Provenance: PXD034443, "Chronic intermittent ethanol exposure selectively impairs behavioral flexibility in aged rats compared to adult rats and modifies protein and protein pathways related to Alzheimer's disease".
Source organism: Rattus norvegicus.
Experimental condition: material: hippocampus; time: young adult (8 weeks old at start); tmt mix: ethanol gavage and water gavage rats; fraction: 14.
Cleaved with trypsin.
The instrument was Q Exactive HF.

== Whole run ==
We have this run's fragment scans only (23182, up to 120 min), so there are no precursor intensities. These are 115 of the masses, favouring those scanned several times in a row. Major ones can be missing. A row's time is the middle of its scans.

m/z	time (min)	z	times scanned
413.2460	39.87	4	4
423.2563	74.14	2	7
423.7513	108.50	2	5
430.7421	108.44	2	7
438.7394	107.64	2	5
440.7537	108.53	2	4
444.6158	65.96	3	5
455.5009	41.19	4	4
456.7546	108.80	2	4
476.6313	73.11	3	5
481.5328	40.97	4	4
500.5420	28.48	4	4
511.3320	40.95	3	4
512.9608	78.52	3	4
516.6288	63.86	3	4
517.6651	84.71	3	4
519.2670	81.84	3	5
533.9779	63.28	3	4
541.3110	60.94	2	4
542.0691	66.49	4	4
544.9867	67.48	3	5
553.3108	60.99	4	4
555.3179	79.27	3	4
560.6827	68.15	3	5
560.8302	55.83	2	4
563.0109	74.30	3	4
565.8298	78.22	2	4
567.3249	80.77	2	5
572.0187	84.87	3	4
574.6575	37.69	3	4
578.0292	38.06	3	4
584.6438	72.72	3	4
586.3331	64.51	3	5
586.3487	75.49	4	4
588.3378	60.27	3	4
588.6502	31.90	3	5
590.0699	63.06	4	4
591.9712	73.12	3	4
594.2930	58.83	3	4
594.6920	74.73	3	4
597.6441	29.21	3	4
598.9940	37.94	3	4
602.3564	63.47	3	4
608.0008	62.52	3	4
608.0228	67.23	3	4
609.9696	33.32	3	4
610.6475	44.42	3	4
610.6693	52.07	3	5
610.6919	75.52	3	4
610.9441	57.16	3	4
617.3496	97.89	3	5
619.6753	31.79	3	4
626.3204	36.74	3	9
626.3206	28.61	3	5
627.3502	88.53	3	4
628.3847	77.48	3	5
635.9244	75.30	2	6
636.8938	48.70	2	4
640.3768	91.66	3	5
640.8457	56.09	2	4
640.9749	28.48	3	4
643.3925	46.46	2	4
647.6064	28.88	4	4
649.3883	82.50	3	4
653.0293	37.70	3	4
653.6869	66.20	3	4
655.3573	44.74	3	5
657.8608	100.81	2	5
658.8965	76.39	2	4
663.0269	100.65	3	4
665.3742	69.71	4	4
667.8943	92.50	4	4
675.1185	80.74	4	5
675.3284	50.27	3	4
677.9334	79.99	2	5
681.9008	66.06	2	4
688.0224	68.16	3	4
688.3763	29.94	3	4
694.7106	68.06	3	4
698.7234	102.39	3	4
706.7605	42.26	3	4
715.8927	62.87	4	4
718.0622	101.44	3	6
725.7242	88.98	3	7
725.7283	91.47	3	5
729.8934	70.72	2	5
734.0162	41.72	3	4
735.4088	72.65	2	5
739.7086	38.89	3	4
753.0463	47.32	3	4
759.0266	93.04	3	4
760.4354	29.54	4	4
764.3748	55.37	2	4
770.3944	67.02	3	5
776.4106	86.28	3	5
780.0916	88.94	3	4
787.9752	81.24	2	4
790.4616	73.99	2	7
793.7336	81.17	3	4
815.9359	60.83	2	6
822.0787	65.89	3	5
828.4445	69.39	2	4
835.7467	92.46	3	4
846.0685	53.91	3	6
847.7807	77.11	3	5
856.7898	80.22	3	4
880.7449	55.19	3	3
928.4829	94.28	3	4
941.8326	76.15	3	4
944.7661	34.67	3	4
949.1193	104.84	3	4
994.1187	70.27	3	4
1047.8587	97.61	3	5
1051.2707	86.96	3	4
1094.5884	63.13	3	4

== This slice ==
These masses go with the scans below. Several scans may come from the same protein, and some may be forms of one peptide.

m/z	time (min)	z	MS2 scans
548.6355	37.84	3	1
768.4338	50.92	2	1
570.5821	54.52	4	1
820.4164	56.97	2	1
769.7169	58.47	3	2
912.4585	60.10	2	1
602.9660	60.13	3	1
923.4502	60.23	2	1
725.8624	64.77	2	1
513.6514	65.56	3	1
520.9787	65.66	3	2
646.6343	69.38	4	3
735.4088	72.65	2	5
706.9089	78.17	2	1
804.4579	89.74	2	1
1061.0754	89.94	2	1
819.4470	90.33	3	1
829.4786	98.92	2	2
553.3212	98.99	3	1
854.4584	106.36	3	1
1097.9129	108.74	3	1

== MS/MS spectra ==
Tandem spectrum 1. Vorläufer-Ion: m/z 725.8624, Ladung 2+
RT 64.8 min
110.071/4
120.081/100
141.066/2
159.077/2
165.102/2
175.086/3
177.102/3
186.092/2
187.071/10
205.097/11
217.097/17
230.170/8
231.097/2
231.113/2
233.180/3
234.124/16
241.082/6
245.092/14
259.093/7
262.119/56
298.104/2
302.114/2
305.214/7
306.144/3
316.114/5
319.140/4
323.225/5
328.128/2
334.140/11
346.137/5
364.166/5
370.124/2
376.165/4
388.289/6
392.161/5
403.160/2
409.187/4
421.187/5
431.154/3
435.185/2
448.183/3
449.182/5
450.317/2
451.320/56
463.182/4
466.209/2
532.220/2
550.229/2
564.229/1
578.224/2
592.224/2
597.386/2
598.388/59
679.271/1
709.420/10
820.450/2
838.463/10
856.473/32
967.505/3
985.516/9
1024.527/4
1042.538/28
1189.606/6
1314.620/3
Assigned peaks:
mz,ion
451.320,y1 +K(+304.21)
598.388,y2 +F
856.473,y4 +EE
985.516,y5 +E
1042.538,y6 +G
1189.606,y7 +F
262.119,b2 +FN
409.187,b3 +F
466.209,b4 +G
709.420,y3-H2O
838.463,y4-H2O
967.505,y5-H2O
1024.527,y6-H2O
245.092,b2-NH3
392.161,b3-NH3
449.182,b4-NH3
578.224,b5-NH3
234.124,a2
159.077,int. GE-CO
177.102,int. FG-CO
187.071,int. GE
205.097,int. FG
231.097,int. EE-CO
241.082,int. EE-H2O
259.093,int. EE
298.104,int. GEE-H2O
316.114,int. GEE
319.140,int. NFG
334.140,int. FGE
448.183,int. NFGE
463.182,int. FGEE
120.081,Imm-F
305.214,tag ion
Sequences that fit:
#1 FNFGEEEFK(+304.21) (prob. 0.99)

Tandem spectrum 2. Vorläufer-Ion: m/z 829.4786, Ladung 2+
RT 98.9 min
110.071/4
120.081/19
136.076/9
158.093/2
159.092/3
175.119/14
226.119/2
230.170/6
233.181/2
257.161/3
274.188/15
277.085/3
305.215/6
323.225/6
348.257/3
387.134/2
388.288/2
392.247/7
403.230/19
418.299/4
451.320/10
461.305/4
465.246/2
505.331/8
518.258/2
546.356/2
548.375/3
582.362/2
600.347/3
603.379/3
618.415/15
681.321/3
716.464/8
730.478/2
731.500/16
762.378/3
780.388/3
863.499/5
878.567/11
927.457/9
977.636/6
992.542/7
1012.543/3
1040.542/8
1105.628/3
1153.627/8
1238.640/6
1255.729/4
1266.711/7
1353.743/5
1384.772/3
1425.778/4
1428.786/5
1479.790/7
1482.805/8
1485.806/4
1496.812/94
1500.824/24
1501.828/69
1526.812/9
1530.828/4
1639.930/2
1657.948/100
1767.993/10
Assigned peaks:
mz,ion
175.119,y1 +R
274.188,y2 +V
403.230,y3 +E
518.258,y4 +D
681.321,y5 +Y
780.388,y6 +V
927.457,y7 +F
1040.542,y8 +I
1153.627,y9 +L
1266.711,y10 +L
392.247,b1 +(+304.21)-S
505.331,b2 +L
618.415,b3 +L
731.500,b4 +I
878.567,b5 +F
977.636,b6 +V
1255.729,b8 +YD
1384.772,b9 +E
158.093,y1-NH3
257.161,y2-NH3
762.378,y6-H2O
1657.948,precursor
120.081,Imm-F
136.076,Imm-Y
305.215,tag ion
Sequences that fit:
#1 (+304.21)-SLLIFVYDEVR (prob. 0.99)

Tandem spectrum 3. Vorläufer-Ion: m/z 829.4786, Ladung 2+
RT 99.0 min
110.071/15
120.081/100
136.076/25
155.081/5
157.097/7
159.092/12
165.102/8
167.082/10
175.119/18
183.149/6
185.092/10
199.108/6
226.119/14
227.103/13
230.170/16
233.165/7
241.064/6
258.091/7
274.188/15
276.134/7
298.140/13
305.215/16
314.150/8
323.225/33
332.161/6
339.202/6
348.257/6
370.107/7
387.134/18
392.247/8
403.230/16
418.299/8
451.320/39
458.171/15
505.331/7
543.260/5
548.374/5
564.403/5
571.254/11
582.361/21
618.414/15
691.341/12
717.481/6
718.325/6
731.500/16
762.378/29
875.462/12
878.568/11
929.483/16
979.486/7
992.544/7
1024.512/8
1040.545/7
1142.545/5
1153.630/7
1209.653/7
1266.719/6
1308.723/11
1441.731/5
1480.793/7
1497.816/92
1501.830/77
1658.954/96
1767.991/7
The same precursor as scan 2 and at about the same time. Shared peaks include that scan's b4, b5, y1, y2, y3, y8, y9 and y10.
Assigned peaks:
mz,ion
175.119,y1 +R
274.188,y2 +V
403.230,y3 +E
1040.545,y8
1153.630,y9 +L
1266.719,y10 +L
392.247,b1 +(+304.21)-S
505.331,b2 +L
618.414,b3 +L
731.500,b4 +I
878.568,b5 +F
332.161,y5-H2O^2
762.378,y6-H2O
120.081,Imm-F
136.076,Imm-Y
305.215,tag ion
Sequences that fit:
#1 (+304.21)-SLLIFVYDEVR (prob. 0.99)

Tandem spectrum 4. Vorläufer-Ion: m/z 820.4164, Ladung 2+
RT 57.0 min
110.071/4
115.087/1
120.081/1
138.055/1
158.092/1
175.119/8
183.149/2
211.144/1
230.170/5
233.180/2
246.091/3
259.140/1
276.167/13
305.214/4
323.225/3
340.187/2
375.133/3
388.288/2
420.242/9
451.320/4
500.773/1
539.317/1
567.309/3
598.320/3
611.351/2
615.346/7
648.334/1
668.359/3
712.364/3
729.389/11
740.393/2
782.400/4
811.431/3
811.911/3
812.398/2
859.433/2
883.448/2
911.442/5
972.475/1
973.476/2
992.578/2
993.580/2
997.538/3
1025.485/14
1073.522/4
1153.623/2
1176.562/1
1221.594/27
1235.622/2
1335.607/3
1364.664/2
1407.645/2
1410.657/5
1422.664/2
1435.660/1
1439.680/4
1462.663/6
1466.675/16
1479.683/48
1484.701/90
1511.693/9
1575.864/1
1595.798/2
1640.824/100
Assigned peaks:
mz,ion
175.119,y1 +R
276.167,y2 +T
615.346,y5 +PLE
729.389,y6 +N
972.475,y8 +NE
1073.522,y9 +T
420.242,b1 +(+304.21)-D
567.309,b2 +F
668.359,b3 +T
782.400,b4 +N
911.442,b5 +E
1025.485,b6 +N
1235.622,b8 +PL
1364.664,b9 +E
158.092,y1-NH3
259.140,y2-NH3
598.320,y5-NH3
712.364,y6-NH3
539.317,a2
883.448,a5
340.187,int. PLE
120.081,Imm-F
305.214,tag ion
Sequences that fit:
#1 (+304.21)-DFTNENPLETR (prob. 0.99)

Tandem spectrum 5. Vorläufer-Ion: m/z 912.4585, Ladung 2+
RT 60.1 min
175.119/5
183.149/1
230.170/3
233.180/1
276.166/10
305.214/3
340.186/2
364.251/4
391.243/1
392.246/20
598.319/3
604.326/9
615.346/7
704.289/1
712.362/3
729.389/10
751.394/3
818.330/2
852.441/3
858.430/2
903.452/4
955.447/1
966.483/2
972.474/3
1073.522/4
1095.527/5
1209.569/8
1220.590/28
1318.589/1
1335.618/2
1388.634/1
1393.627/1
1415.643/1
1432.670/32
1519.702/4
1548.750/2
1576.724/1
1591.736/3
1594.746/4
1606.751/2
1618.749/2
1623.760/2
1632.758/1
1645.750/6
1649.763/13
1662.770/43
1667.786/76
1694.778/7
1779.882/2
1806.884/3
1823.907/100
Compared with scan 4, the neutral mass is about 184.08 Da heavier. Recurring here: scan 4's y1, y2, y5, y6, y8 and y9. Moved by the same mass: that scan's b1 to 604.326 (b3 here), b2 to 751.394 (b4 here), b3 to 852.441 (b5 here), b4 to 966.483 (b6 here), b5 to 1095.527 (b7 here).
Assigned peaks:
mz,ion
175.119,y1 +R
276.166,y2 +T
615.346,y5 +PLE
729.389,y6 +N
858.430,y7 +E
972.474,y8 +N
1073.522,y9 +T
1220.590,y10 +F
1335.618,y11 +D
1432.670,y12 +P
392.246,b1 +(+304.21)-S
604.326,b3 +PD
751.394,b4 +F
852.441,b5 +T
966.483,b6 +N
1095.527,b7 +E
1209.569,b8 +N
1548.750,b11 +PLE
598.319,y5-NH3
712.362,y6-NH3
955.447,y8-NH3
1318.589,y11-NH3
1415.643,y12-NH3
1632.758,b12-NH3
364.251,a1
903.452,precursor-H2O^2
1823.907,precursor
340.186,int. PLE
704.289,int. PDFTNE
305.214,tag ion
Sequences that fit:
#1 (+304.21)-SPDFTNENPLETR (prob. 0.99)

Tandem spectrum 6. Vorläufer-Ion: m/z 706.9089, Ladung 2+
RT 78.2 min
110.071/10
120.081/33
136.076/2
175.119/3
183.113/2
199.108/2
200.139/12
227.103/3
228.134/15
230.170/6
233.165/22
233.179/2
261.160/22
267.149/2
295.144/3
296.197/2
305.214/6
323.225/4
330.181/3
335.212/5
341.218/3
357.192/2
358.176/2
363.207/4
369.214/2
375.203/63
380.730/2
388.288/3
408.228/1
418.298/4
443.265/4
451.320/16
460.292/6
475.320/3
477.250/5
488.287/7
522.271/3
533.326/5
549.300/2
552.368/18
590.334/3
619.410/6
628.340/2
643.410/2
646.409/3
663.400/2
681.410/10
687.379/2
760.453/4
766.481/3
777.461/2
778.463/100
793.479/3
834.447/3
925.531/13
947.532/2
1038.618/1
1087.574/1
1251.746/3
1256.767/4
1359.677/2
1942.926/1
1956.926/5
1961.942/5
Assigned peaks:
mz,ion
451.320,y1 +K(+304.21)
552.368,y2 +T
681.410,y3 +E
778.463,y4 +P
925.531,y5 +F
1038.618,y6 +L
261.160,b2 +FI
375.203,b3 +N
488.287,b4 +L
663.400,y3-H2O
760.453,y4-H2O
380.730,y4-H2O^2
357.192,b3-H2O
358.176,b3-NH3
233.165,a2
460.292,a4
199.108,int. PE-CO
200.139,int. IN-CO
227.103,int. PE
228.134,int. IN
341.218,int. INL
120.081,Imm-F
305.214,tag ion
Sequences that fit:
#1 FINLFPETK(+304.21) (prob. 0.99)

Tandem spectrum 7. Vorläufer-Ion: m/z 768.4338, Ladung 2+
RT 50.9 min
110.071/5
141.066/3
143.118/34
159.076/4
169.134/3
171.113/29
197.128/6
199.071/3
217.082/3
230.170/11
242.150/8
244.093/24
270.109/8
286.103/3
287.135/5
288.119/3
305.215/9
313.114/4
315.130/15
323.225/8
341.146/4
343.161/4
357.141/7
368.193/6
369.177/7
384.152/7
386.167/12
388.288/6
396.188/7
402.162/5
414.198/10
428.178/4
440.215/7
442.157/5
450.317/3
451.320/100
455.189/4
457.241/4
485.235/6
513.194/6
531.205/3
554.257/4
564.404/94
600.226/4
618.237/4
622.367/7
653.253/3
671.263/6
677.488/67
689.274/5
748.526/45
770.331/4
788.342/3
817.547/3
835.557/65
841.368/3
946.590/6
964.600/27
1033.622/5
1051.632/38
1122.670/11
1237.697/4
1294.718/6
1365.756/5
Assigned peaks:
mz,ion
451.320,y1 +K(+304.21)
564.404,y2 +L
677.488,y3 +L
748.526,y4 +A
835.557,y5 +S
964.600,y6 +E
1051.632,y7 +S
1122.670,y8 +A
1237.697,y9 +D
1294.718,y10 +G
1365.756,y11 +A
171.113,b2 +AV
242.150,b3 +A
414.198,b5 +GD
485.235,b6 +A
788.342,b9 +SES
817.547,y5-H2O
946.590,y6-H2O
1033.622,y7-H2O
396.188,b5-H2O
554.257,b7-H2O
770.331,b9-H2O
841.368,b10-H2O
143.118,a2
457.241,a6
141.066,int. AS-H2O
159.076,int. AS
199.071,int. SE-H2O
217.082,int. SE
244.093,int. AGD
270.109,int. ASE-H2O
288.119,int. ASE
315.130,int. AGDA
343.161,int. VAGD
305.215,tag ion
Sequences that fit:
#1 AVAGDASESALLK(+304.21) (prob. 0.99)

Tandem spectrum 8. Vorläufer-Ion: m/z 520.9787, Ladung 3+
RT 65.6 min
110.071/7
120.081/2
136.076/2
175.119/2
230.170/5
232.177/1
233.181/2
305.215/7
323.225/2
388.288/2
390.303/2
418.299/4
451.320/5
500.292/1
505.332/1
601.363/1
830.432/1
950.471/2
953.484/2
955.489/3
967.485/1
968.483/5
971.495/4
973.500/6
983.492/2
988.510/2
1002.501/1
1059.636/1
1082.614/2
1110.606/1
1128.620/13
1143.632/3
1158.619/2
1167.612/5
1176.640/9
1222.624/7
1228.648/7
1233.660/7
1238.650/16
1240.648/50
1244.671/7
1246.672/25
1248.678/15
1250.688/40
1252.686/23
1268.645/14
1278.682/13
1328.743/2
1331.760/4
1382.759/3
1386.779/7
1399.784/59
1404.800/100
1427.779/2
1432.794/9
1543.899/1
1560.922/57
Assigned peaks:
mz,ion
451.320,y1 +K(+304.21)
830.432,y4 +NNE(+21.98)
1143.632,y7 +SLL
418.299,b1 +(+304.21)-I
505.332,b2 +S
1110.606,b7
390.303,a1
1082.614,a7
1560.922,precursor
305.215,tag ion
Sequences that fit:
#1 (+304.21)-ISLLNNEK(+304.21) and a sodium ion in place of a proton (+21.982 Da), position not fixed by the fragments (prob. 0.25)
#2 none of these (prob. 0.75)

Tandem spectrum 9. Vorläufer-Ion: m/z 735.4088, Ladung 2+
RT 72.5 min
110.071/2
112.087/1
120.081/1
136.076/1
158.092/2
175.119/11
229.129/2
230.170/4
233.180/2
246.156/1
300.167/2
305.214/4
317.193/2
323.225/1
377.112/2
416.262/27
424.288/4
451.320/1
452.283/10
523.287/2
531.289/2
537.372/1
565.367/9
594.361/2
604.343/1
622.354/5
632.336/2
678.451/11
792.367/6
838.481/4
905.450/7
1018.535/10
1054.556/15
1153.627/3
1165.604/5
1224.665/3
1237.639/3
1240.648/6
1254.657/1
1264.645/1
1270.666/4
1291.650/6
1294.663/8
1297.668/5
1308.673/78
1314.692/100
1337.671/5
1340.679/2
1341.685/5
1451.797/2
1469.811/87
Assigned peaks:
mz,ion
175.119,y1 +R
246.156,y2 +A
317.193,y3 +A
416.262,y4 +V
531.289,y5 +D
632.336,y6 +T
792.367,y7 +C(+57.02)
905.450,y8 +I
1018.535,y9 +L
452.283,b1 +(+304.21)-F
565.367,b2 +L
678.451,b3 +I
838.481,b4 +C(+57.02)
1054.556,b6 +TD
1153.627,b7 +V
1224.665,b8 +A
158.092,y1-NH3
229.129,y2-NH3
300.167,y3-NH3
424.288,a1
537.372,a2
1469.811,precursor
377.112,int. C(+57.02)TD
112.087,Imm-R-NH3
120.081,Imm-F
305.214,tag ion
Sequences that fit:
#1 (+304.21)-FLIC(+57.02)TDVAAR (prob. 0.99)

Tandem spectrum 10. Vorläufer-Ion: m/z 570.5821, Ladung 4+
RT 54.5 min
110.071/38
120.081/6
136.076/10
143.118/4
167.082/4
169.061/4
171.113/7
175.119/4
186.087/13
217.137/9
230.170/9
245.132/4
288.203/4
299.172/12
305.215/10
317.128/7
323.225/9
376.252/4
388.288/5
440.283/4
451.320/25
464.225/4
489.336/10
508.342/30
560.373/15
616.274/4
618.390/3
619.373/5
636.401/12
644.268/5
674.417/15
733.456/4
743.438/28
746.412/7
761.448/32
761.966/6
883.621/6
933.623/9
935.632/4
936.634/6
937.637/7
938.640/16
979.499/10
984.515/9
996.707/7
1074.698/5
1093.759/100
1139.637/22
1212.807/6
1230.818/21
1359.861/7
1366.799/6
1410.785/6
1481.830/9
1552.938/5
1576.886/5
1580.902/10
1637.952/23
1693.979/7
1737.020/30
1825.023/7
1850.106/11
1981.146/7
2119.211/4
Assigned peaks:
mz,ion
451.320,y1 +K(+304.21)
883.621,y2 +K(+304.21)
996.707,y3 +L
1093.759,y4 +P
1230.818,y5 +H
1359.861,y6 +E
761.966,y7^2 +Y
1637.952,y8 +D
1737.020,y9 +V
1850.106,y10 +I
1981.146,y11 +M
171.113,b2 +LG
299.172,b3 +Q
143.118,a2
186.087,int. GQ
217.137,int. MI-CO
245.132,int. MI
317.128,int. GQM
110.071,Imm-H
136.076,Imm-Y
305.215,tag ion
Sequences that fit:
#1 LGQMIVDYEHPLK(+304.21)K(+304.21) (prob. 0.99)

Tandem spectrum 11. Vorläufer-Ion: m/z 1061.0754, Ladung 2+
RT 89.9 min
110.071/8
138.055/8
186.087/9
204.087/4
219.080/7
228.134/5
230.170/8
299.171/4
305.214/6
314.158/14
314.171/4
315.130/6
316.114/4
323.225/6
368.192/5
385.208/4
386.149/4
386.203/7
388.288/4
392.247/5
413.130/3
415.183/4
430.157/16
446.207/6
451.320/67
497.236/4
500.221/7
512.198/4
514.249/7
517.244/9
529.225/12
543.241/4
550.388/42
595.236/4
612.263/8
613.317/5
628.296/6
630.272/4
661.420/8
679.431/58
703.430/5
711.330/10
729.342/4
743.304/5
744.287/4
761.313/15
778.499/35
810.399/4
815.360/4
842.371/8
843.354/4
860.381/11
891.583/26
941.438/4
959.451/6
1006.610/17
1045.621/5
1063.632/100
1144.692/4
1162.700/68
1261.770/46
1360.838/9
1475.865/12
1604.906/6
Assigned peaks:
mz,ion
451.320,y1 +K(+304.21)
550.388,y2 +V
679.431,y3 +E
778.499,y4 +V
891.583,y5 +L
1006.610,y6 +D
1063.632,y7 +G
1162.700,y8 +V
1261.770,y9 +V
1360.838,y10 +V
1475.865,y11 +D
1604.906,y12 +E
219.080,b2 +MS
446.207,b4 +IN
517.244,b5 +A
761.313,b7 +ED
860.381,b8 +V
959.451,b9 +V
661.420,y3-H2O
1045.621,y7-H2O
1144.692,y8-H2O
500.221,b5-NH3
743.304,b7-H2O
744.287,b7-NH3
842.371,b8-H2O
843.354,b8-NH3
941.438,b9-H2O
186.087,int. NA
228.134,int. IN
299.171,int. INA
314.171,int. DVV
315.130,int. NAE
316.114,int. AED
385.208,int. VGDL
386.203,int. SINA
415.183,int. AEDV
430.157,int. NAED
305.214,tag ion
Sequences that fit:
#1 MSINAEDVVVGDLVEVK(+304.21) (prob. 0.99)

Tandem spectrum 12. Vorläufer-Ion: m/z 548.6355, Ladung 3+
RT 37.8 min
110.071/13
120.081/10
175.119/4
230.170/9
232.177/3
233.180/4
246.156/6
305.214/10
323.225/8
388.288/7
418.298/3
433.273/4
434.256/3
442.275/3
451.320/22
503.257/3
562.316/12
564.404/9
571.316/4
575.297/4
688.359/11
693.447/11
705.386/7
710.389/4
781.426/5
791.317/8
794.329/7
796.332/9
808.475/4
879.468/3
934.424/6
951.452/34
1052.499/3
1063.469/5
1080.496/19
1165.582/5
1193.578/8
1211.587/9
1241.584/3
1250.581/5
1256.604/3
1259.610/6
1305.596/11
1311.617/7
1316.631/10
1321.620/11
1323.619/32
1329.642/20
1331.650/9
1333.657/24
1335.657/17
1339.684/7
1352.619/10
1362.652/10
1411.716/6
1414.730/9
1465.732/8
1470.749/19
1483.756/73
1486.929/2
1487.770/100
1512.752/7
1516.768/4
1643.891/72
Assigned peaks:
mz,ion
451.320,y1 +K(+304.21)
564.404,y2 +L
693.447,y3 +E
808.475,y4 +D
434.256,b1 +(+304.21)-E
705.386,b3 +RD
951.452,b5 +MD
1080.496,b6 +E
1193.578,b7 +L
688.359,b3-NH3
934.424,b5-NH3
1063.469,b6-NH3
1052.499,a6
1165.582,a7
1643.891,precursor
305.214,tag ion
Sequences that fit:
#1 (+304.21)-ERDMDELK(+304.21) (prob. 0.99)

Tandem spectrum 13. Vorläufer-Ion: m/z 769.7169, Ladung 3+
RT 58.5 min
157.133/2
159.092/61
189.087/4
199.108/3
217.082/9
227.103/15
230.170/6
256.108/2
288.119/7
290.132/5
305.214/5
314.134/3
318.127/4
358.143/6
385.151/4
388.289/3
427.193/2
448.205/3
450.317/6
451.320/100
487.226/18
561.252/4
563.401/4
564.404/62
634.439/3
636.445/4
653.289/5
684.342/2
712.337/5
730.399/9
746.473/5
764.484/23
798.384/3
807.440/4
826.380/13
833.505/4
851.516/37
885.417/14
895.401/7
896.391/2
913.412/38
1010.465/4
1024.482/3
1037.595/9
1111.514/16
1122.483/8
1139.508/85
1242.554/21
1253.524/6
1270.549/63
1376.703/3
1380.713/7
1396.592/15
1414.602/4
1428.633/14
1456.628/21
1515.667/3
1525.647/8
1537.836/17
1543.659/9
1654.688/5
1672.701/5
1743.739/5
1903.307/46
Assigned peaks:
mz,ion
451.320,y1 +K(+304.21)
564.404,y2 +I
764.484,y4 +EA
851.516,y5 +S
1037.595,y6 +W
487.226,b4
712.337,b7 +PGA
826.380,b8 +N
913.412,b9 +S
1010.465,b10 +P
1139.508,b11 +E
1270.549,b12 +M
1456.628,b13 +W
1543.659,b14 +S
1672.701,b15 +E
1743.739,b16 +A
746.473,y4-H2O
833.505,y5-H2O
895.401,b9-H2O
896.391,b9-NH3
448.205,b9-H2O^2
1122.483,b11-NH3
561.252,b11-H2O^2
1253.524,b12-NH3
1525.647,b14-H2O
1654.688,b15-H2O
684.342,a7
798.384,a8
885.417,a9
1111.514,a11
1242.554,a12
1428.633,a13
1515.667,a14
189.087,int. SE-CO
199.108,int. PE-CO
217.082,int. SE
227.103,int. PE
288.119,int. SEA
290.132,int. MW-CO
314.134,int. SPE
318.127,int. MW
358.143,int. PEM
427.193,int. PGANS
159.092,Imm-W
305.214,tag ion
Sequences that fit:
#1 DNTRPGANSPEMWSEAIK(+304.21) (prob. 0.98)

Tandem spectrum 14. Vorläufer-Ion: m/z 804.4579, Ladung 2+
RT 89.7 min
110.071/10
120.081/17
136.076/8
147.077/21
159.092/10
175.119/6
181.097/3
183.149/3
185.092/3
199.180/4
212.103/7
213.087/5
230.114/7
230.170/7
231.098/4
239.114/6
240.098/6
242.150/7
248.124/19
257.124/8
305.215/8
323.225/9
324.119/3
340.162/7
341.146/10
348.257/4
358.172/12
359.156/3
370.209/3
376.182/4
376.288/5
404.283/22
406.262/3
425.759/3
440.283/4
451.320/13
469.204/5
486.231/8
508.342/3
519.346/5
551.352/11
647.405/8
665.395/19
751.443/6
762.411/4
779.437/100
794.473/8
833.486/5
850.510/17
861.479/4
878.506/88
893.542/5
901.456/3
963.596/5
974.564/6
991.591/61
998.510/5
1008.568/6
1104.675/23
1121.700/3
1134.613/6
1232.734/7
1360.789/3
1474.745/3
Assigned peaks:
mz,ion
147.077,y1 +Q
248.124,y2 +T
376.182,y3 +Q
404.283,b1 +(+304.21)-V
551.352,b2 +F
665.395,b3 +N
779.437,b4 +N
878.506,b5 +V
991.591,b6 +L
1104.675,b7 +L
1232.734,b8 +Q
1360.789,b9 +Q
230.114,y2-H2O
231.098,y2-NH3
358.172,y3-H2O
359.156,y3-NH3
486.231,y4-H2O
762.411,b4-NH3
861.479,b5-NH3
974.564,b6-NH3
376.288,a1
751.443,a4
850.510,a5
963.596,a6
242.150,int. LQ
257.124,int. QQ
370.209,int. LQQ
120.081,Imm-F
305.215,tag ion
Sequences that fit:
#1 (+304.21)-VFNNVLLQQTQ (prob. 0.99)

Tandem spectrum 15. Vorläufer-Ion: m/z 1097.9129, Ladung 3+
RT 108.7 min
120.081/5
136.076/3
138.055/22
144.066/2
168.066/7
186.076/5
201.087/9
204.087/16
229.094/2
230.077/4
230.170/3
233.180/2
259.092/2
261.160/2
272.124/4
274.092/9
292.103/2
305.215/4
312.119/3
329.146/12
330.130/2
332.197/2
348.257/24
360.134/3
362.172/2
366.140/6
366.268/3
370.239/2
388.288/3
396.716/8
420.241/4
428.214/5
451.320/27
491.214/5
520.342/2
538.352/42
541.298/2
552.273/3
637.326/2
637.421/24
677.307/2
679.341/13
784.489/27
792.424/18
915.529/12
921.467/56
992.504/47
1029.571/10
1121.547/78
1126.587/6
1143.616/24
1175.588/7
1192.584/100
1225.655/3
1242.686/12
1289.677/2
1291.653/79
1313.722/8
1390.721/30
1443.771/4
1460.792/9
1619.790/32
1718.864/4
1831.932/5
Assigned peaks:
mz,ion
451.320,y1 +K(+304.21)
538.352,y2 +S
637.421,y3 +V
784.489,y4 +F
915.529,y5 +M
1029.571,y6 +N
1143.616,y7 +N
1242.686,y8 +V
1313.722,y9 +A
1460.792,y10 +F
420.241,b1 +(+304.21)-D
679.341,b3 +MQ
792.424,b4 +L
921.467,b5 +E
992.504,b6 +A
1121.547,b7 +E
1192.584,b8 +A
1291.653,b9 +V
1390.721,b10 +V
1619.790,b12 +ND
1718.864,b13 +V
1831.932,b14 +L
520.342,y2-H2O
1126.587,y7-NH3
1225.655,y8-NH3
1443.771,y10-NH3
201.087,int. EA
229.094,int. NN
230.077,int. ND
261.160,int. LF
272.124,int. AEA
312.119,int. EAE-H2O
329.146,int. VND
330.130,int. EAE
332.197,int. LFA
360.134,int. NNM
428.214,int. VVND
120.081,Imm-F
305.215,tag ion
Sequences that fit:
#1 (+304.21)-DMQLEAEAVVNDVLFAVNNMFVSK(+304.21) (prob. 0.99)

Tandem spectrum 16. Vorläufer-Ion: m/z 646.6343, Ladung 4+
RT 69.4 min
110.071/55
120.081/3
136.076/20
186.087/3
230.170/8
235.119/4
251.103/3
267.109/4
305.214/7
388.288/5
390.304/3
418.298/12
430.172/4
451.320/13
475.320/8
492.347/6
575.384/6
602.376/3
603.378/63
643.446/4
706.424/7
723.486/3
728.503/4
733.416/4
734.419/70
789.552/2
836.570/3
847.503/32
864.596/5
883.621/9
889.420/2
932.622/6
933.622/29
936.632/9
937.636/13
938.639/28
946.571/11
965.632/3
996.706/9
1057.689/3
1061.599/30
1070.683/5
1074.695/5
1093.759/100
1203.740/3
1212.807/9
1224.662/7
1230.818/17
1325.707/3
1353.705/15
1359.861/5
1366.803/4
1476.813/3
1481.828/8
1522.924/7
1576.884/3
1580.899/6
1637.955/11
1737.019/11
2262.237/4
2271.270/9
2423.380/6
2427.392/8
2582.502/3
Relative to scan 10, the neutral mass is about 304.21 Da heavier. Recurring here: that scan's y1, y2, y3, y4, y5, y6, y8 and y9. Shifted by that mass: that scan's b2 to 475.320, b3 to 603.378.
Assigned peaks:
mz,ion
451.320,y1 +K(+304.21)
883.621,y2 +K(+304.21)
996.706,y3 +L
1093.759,y4 +P
1230.818,y5 +H
1359.861,y6 +E
1522.924,y7 +Y
1637.955,y8 +D
1737.019,y9 +V
418.298,b1 +(+304.21)-L
475.320,b2 +G
603.378,b3 +Q
734.419,b4 +M
847.503,b5 +I
946.571,b6 +V
1061.599,b7 +D
1224.662,b8 +Y
1353.705,b9 +E
390.304,a1
575.384,a3
706.424,a4
1325.707,a9
186.087,int. GQ
235.119,int. HP
267.109,int. EH
430.172,int. YEH
643.446,int. PLK(+304.21)
110.071,Imm-H
136.076,Imm-Y
305.214,tag ion
Sequences that fit:
#1 (+304.21)-LGQMIVDYEHPLK(+304.21)K(+304.21) (prob. 0.99)

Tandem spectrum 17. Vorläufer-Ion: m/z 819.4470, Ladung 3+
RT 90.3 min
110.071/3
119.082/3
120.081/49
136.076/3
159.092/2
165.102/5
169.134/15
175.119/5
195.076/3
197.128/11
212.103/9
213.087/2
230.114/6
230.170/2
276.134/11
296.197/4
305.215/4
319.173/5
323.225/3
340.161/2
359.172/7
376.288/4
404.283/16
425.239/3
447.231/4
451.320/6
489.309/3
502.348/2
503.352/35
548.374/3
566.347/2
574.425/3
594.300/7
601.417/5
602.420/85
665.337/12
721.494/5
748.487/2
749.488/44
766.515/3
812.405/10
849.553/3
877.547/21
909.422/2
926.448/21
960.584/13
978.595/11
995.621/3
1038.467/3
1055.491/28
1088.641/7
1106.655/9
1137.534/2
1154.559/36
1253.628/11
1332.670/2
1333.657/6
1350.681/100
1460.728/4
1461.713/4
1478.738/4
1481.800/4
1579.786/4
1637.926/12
Assigned peaks:
mz,ion
175.119,y1 +R
319.173,y3 +GS
447.231,y4 +Q
594.300,y5 +F
665.337,y6 +A
812.405,y7 +F
926.448,y8 +N
1055.491,y9 +E
1154.559,y10 +V
1253.628,y11 +V
1350.681,y12 +P
1478.738,y13 +Q
1579.786,y14 +T
404.283,b1 +(+304.21)-V
503.352,b2 +V
602.420,b3 +V
749.488,b4 +F
877.547,b5 +Q
978.595,b6 +T
1106.655,b7 +Q
909.422,y8-NH3
1038.467,y9-NH3
1137.534,y10-NH3
1332.670,y12-H2O
1333.657,y12-NH3
1460.728,y13-H2O
1461.713,y13-NH3
960.584,b6-H2O
1088.641,b7-H2O
376.288,a1
574.425,a3
721.494,a4
849.553,a5
169.134,int. PV-CO
197.128,int. PV
212.103,int. QT-H2O
230.114,int. QT
276.134,int. FQ
296.197,int. PVV
425.239,int. PVVE
120.081,Imm-F
305.215,tag ion
Sequences that fit:
#1 (+304.21)-VVVFQTQPVVENFAFQGSR (prob. 0.99)

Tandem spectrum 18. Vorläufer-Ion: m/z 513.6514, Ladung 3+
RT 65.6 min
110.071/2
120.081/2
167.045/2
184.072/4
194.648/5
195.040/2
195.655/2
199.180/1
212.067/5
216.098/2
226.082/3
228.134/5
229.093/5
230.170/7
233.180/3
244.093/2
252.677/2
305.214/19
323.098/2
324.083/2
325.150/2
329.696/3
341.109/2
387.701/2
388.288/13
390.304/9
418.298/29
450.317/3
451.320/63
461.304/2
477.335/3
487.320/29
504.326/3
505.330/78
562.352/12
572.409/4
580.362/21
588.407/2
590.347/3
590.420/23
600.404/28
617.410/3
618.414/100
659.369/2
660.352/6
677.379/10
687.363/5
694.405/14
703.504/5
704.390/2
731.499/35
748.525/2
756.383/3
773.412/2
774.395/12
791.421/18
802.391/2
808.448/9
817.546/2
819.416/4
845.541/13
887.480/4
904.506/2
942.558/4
Assigned peaks:
mz,ion
451.320,y1 +K(+304.21)
580.362,y2 +E
694.405,y3 +N
808.448,y4 +N
418.298,b1 +(+304.21)-I
505.330,b2 +S
618.414,b3 +L
731.499,b4 +L
845.541,b5 +N
562.352,y2-H2O
677.379,y3-NH3
791.421,y4-NH3
904.506,y5-NH3
487.320,b2-H2O
600.404,b3-H2O
942.558,b6-NH3
390.304,a1
477.335,a2
590.420,a3
703.504,a4
817.546,a5
216.098,int. NE-CO
226.082,int. NE-H2O
228.134,int. LN
229.093,int. NN
244.093,int. NE
305.214,tag ion
Sequences that fit:
#1 (+304.21)-ISLLNNEK(+304.21) (prob. 0.99)

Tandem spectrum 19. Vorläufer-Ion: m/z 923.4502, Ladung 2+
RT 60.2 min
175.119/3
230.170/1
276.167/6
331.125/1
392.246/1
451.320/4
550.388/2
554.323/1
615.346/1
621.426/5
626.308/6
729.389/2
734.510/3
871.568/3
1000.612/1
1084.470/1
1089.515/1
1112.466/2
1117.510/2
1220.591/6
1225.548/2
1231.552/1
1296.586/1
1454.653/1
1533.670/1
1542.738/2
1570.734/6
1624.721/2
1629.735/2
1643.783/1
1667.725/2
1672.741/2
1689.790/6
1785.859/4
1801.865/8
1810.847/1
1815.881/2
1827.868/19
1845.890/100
Relative to scan 5, this peptide measures about 21.98 Da heavier. The peaks in common include scan 5's b1, y1, y2, y5, y6 and y10. Shifted by that mass: that scan's b3 to 626.308, b7 to 1117.510, b8 to 1231.552, b11 to 1570.734, y12 to 1454.653.
Assigned peaks:
mz,ion
175.119,y1 +R
276.167,y2 +T
615.346,y5 +PLE
729.389,y6 +N
1220.591,y10
1454.653,y12 +PD(+21.98)
392.246,b1 +(+304.21)-S
626.308,b3 +PD(+21.98)
1117.510,b7
1231.552,b8 +N
1570.734,b11 +PLE
1089.515,a7
1542.738,a11
1845.890,precursor
Sequences that fit:
#1 (+304.21)-SPDFTNENPLETR with a sodium ion in place of a proton (+21.982 Da) (unlocalised) (prob. 0.90)

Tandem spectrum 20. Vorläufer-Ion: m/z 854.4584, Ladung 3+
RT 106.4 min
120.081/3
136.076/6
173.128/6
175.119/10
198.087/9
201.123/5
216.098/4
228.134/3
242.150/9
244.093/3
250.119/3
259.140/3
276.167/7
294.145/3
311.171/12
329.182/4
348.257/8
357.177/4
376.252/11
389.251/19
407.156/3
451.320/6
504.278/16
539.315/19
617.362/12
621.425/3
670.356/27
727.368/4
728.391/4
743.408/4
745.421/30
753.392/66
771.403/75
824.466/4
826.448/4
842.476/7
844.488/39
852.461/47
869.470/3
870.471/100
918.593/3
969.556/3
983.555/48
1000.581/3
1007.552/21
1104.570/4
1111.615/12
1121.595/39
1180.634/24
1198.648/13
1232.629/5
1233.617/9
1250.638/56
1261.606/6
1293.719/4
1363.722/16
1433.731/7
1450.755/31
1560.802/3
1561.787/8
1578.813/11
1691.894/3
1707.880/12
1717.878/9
Assigned peaks:
mz,ion
175.119,y1 +R
276.167,y2 +T
389.251,y3 +I
504.278,y4 +D
617.362,y5 +I
745.421,y6 +Q
844.488,y7 +V
1007.552,y8 +Y
1121.595,y9 +N
1250.638,y10 +E
1363.722,y11 +I
1450.755,y12 +S
1578.813,y13 +Q
1691.894,y14 +L
376.252,b1 +(+304.21)-A
539.315,b2 +Y
670.356,b3 +M
771.403,b4 +T
870.471,b5 +V
983.555,b6 +L
1111.615,b7 +Q
1198.648,b8 +S
1717.878,b12
259.140,y2-NH3
728.391,y6-NH3
1104.570,y9-NH3
1232.629,y10-H2O
1233.617,y10-NH3
1433.731,y12-NH3
1560.802,y13-H2O
1561.787,y13-NH3
753.392,b4-H2O
852.461,b5-H2O
1180.634,b8-H2O
1293.719,b9-H2O
348.257,a1
743.408,a4
842.476,a5
173.128,int. TV-CO
198.087,int. QS-H2O
201.123,int. TV
216.098,int. QS
228.134,int. VQ
242.150,int. LQ
244.093,int. EN
311.171,int. LQS-H2O
329.182,int. LQS
357.177,int. IEN
407.156,int. ENY
136.076,Imm-Y
Sequences that fit:
#1 (+304.21)-AYMTVLQSIENYVQIDITR (prob. 0.99)

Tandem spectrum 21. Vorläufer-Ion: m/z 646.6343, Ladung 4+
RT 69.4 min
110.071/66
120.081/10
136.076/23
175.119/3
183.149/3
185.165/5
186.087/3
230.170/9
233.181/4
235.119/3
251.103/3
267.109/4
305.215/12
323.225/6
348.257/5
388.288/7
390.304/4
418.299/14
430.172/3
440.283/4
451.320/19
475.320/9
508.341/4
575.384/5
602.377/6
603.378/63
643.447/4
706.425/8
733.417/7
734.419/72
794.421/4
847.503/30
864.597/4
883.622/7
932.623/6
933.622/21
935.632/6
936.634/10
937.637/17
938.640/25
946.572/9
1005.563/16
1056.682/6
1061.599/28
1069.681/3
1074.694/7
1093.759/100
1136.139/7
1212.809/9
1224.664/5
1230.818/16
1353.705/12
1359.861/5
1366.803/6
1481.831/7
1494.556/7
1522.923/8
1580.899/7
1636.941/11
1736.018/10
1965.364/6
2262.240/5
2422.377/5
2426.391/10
The same precursor as scan 16 and at about the same time. The peaks in common include that scan's b8, b9, y1, y2, y4, y5, y6 and y7.
Assigned peaks:
mz,ion
451.320,y1 +K(+304.21)
883.622,y2 +K(+304.21)
1093.759,y4 +PL
1230.818,y5 +H
1359.861,y6 +E
1522.923,y7 +Y
418.299,b1 +(+304.21)-L
475.320,b2 +G
603.378,b3 +Q
734.419,b4 +M
847.503,b5 +I
946.572,b6 +V
1061.599,b7 +D
1224.664,b8 +Y
1353.705,b9 +E
390.304,a1
575.384,a3
706.425,a4
186.087,int. GQ
235.119,int. HP
267.109,int. EH
430.172,int. YEH
643.447,int. PLK(+304.21)
110.071,Imm-H
136.076,Imm-Y
305.215,tag ion
Sequences that fit:
#1 (+304.21)-LGQMIVDYEHPLK(+304.21)K(+304.21) (prob. 0.99)

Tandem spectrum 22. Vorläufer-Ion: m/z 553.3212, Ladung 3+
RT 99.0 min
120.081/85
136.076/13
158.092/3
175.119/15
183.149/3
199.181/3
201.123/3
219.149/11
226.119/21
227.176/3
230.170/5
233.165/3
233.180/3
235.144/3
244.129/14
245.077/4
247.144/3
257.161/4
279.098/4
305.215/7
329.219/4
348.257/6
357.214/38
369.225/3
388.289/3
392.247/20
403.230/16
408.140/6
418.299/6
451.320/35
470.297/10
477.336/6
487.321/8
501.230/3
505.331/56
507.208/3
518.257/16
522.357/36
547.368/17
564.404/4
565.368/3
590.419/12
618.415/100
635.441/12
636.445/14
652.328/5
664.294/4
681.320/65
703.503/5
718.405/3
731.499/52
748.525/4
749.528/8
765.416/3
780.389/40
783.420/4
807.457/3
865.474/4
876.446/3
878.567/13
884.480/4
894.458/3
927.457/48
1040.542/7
Same neutral mass as scan 2, at another charge and at about the same time. Recurring here: scan 2's b5, y1, y3, y4, y5, y6, y7 and y8.
Assigned peaks:
mz,ion
175.119,y1 +R
403.230,y3 +EV
518.257,y4 +D
681.320,y5 +Y
780.389,y6 +V
927.457,y7 +F
1040.542,y8 +I
392.247,b1 +(+304.21)-S
505.331,b2 +L
618.415,b3 +L
731.499,b4 +I
878.567,b5 +F
158.092,y1-NH3
257.161,y2-NH3
501.230,y4-NH3
664.294,y5-NH3
487.321,b2-H2O
477.336,a2
590.419,a3
703.503,a4
199.181,int. LL-CO
219.149,int. FV-CO
227.176,int. LL
245.077,int. DE
247.144,int. FV
279.098,int. YD
408.140,int. YDE
507.208,int. VYDE
120.081,Imm-F
136.076,Imm-Y
305.215,tag ion
Sequences that fit:
#1 (+304.21)-SLLIFVYDEVR (prob. 0.99)

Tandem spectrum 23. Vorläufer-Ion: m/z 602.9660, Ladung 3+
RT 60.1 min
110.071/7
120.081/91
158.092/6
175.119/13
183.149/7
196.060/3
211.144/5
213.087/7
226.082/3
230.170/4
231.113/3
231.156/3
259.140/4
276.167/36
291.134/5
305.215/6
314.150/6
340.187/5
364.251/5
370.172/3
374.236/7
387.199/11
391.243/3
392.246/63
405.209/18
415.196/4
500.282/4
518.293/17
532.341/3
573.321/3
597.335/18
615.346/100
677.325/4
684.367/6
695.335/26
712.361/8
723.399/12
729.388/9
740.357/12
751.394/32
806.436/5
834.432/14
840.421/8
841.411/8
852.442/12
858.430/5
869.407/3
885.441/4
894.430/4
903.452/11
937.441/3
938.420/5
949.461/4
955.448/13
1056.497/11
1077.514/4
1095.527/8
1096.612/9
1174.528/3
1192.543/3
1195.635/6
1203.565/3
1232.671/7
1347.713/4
Against scan 5, the neutral mass is about 17.03 Da lighter. Recurring here: that scan's b1, b4, b5, y1, y2, y5, y6 and y7. Moved by the same mass: scan 5's b6 to 949.461, b8 to 1192.543, y8 to 955.448, y9 to 1056.497, y10 to 1203.565.
Assigned peaks:
mz,ion
175.119,y1 +R
276.167,y2 +T
405.209,y3 +E
518.293,y4 +L
615.346,y5 +P
729.388,y6 +N
858.430,y7 +E
955.448,y8 +N(-17.03)
1056.497,y9 +T
1203.565,y10 +F
392.246,b1 +(+304.21)-S
751.394,b4 +PDF
852.442,b5 +T
949.461,b6 +N(-17.03)
1192.543,b8 +EN
158.092,y1-NH3
259.140,y2-NH3
387.199,y3-H2O
500.282,y4-H2O
597.335,y5-H2O
712.361,y6-NH3
840.421,y7-H2O
841.411,y7-NH3
937.441,y8-H2O
938.420,y8-NH3
834.432,b5-H2O
1174.528,b8-H2O
364.251,a1
723.399,a4
183.149,int. PL-CO
211.144,int. PL
213.087,int. PD
340.187,int. PLE
120.081,Imm-F
305.215,tag ion
Sequences that fit:
#1 (+304.21)-SPDFTN(-17.03)ENPLETR (prob. 0.65)
#2 (+304.21)-SPDFTNEN(-17.03)PLETR (prob. 0.10)
#3 none of these (prob. 0.25)
Same sequence; the site is what is uncertain.

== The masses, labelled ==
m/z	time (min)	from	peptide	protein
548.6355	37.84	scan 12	(+304.21)-ERDMDELK(+304.21)	Atp1a1
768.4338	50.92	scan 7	AVAGDASESALLK(+304.21)	Atp1a1
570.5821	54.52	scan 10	LGQMIVDYEHPLK(+304.21)K(+304.21)	Nckap1
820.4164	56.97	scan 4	(+304.21)-DFTNENPLETR	Atp1a1
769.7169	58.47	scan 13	DNTRPGANSPEMWSEAIK(+304.21)	Ddx1
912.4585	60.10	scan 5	(+304.21)-SPDFTNENPLETR	Atp1a1
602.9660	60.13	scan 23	(+304.21)-SPDFTN(-17.03)ENPLETR (uncertain)	Atp1a1, if the peptide is right
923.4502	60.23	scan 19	(+304.21)-SPDFTNENPLETR with a sodium ion in place of a proton (+21.982 Da); the site is not settled	Atp1a1
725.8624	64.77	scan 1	FNFGEEEFK(+304.21)	Ddx1
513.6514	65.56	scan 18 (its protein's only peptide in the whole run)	(+304.21)-ISLLNNEK(+304.21)	Relch (rests on one peptide)
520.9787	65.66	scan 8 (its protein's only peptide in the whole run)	(+304.21)-ISLLNNEK(+304.21) + a sodium ion in place of a proton (+21.982 Da) (site open) (only a guess)	Relch, if the peptide is right (rests on one peptide)
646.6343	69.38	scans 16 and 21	(+304.21)-LGQMIVDYEHPLK(+304.21)K(+304.21)	Nckap1
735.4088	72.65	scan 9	(+304.21)-FLIC(+57.02)TDVAAR	Ddx1
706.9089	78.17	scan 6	FINLFPETK(+304.21)	Ap2a1
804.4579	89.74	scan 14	(+304.21)-VFNNVLLQQTQ	Nckap1
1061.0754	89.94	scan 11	MSINAEDVVVGDLVEVK(+304.21)	Atp1a1
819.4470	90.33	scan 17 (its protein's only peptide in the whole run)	(+304.21)-VVVFQTQPVVENFAFQGSR	Tmem59l (rests on one peptide)
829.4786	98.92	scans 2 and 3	(+304.21)-SLLIFVYDEVR	Atp1a1
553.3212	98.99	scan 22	(+304.21)-SLLIFVYDEVR	Atp1a1
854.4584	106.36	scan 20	(+304.21)-AYMTVLQSIENYVQIDITR	a variant or close relative of Nckap1
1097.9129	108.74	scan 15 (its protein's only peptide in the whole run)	(+304.21)-DMQLEAEAVVNDVLFAVNNMFVSK(+304.21)	Gskip (rests on one peptide)

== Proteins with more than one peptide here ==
- Scans 1, 9 and 13: 3 peptides of ATP-dependent RNA helicase DDX1 (Ddx1, Q641Y8). These scans cover residues 240-248, 473-490 and 568-577 of its 740 residues.
- Scans 2, 3, 4, 5, 7, 11, 12, 19 and 22: 6 peptides of Sodium/potassium-transporting ATPase subunit alpha-1 (Atp1a1, P06685). These scans cover residues 29-36, 178-194, 228-240, 446-458 and 995-1005 of its 1023 residues. Scan 23 may belong here too.
- Scans 10, 14, 16, 20 and 21: 3 peptides of Nck-associated protein 1 (Nckap1, P55161) or of its close relatives.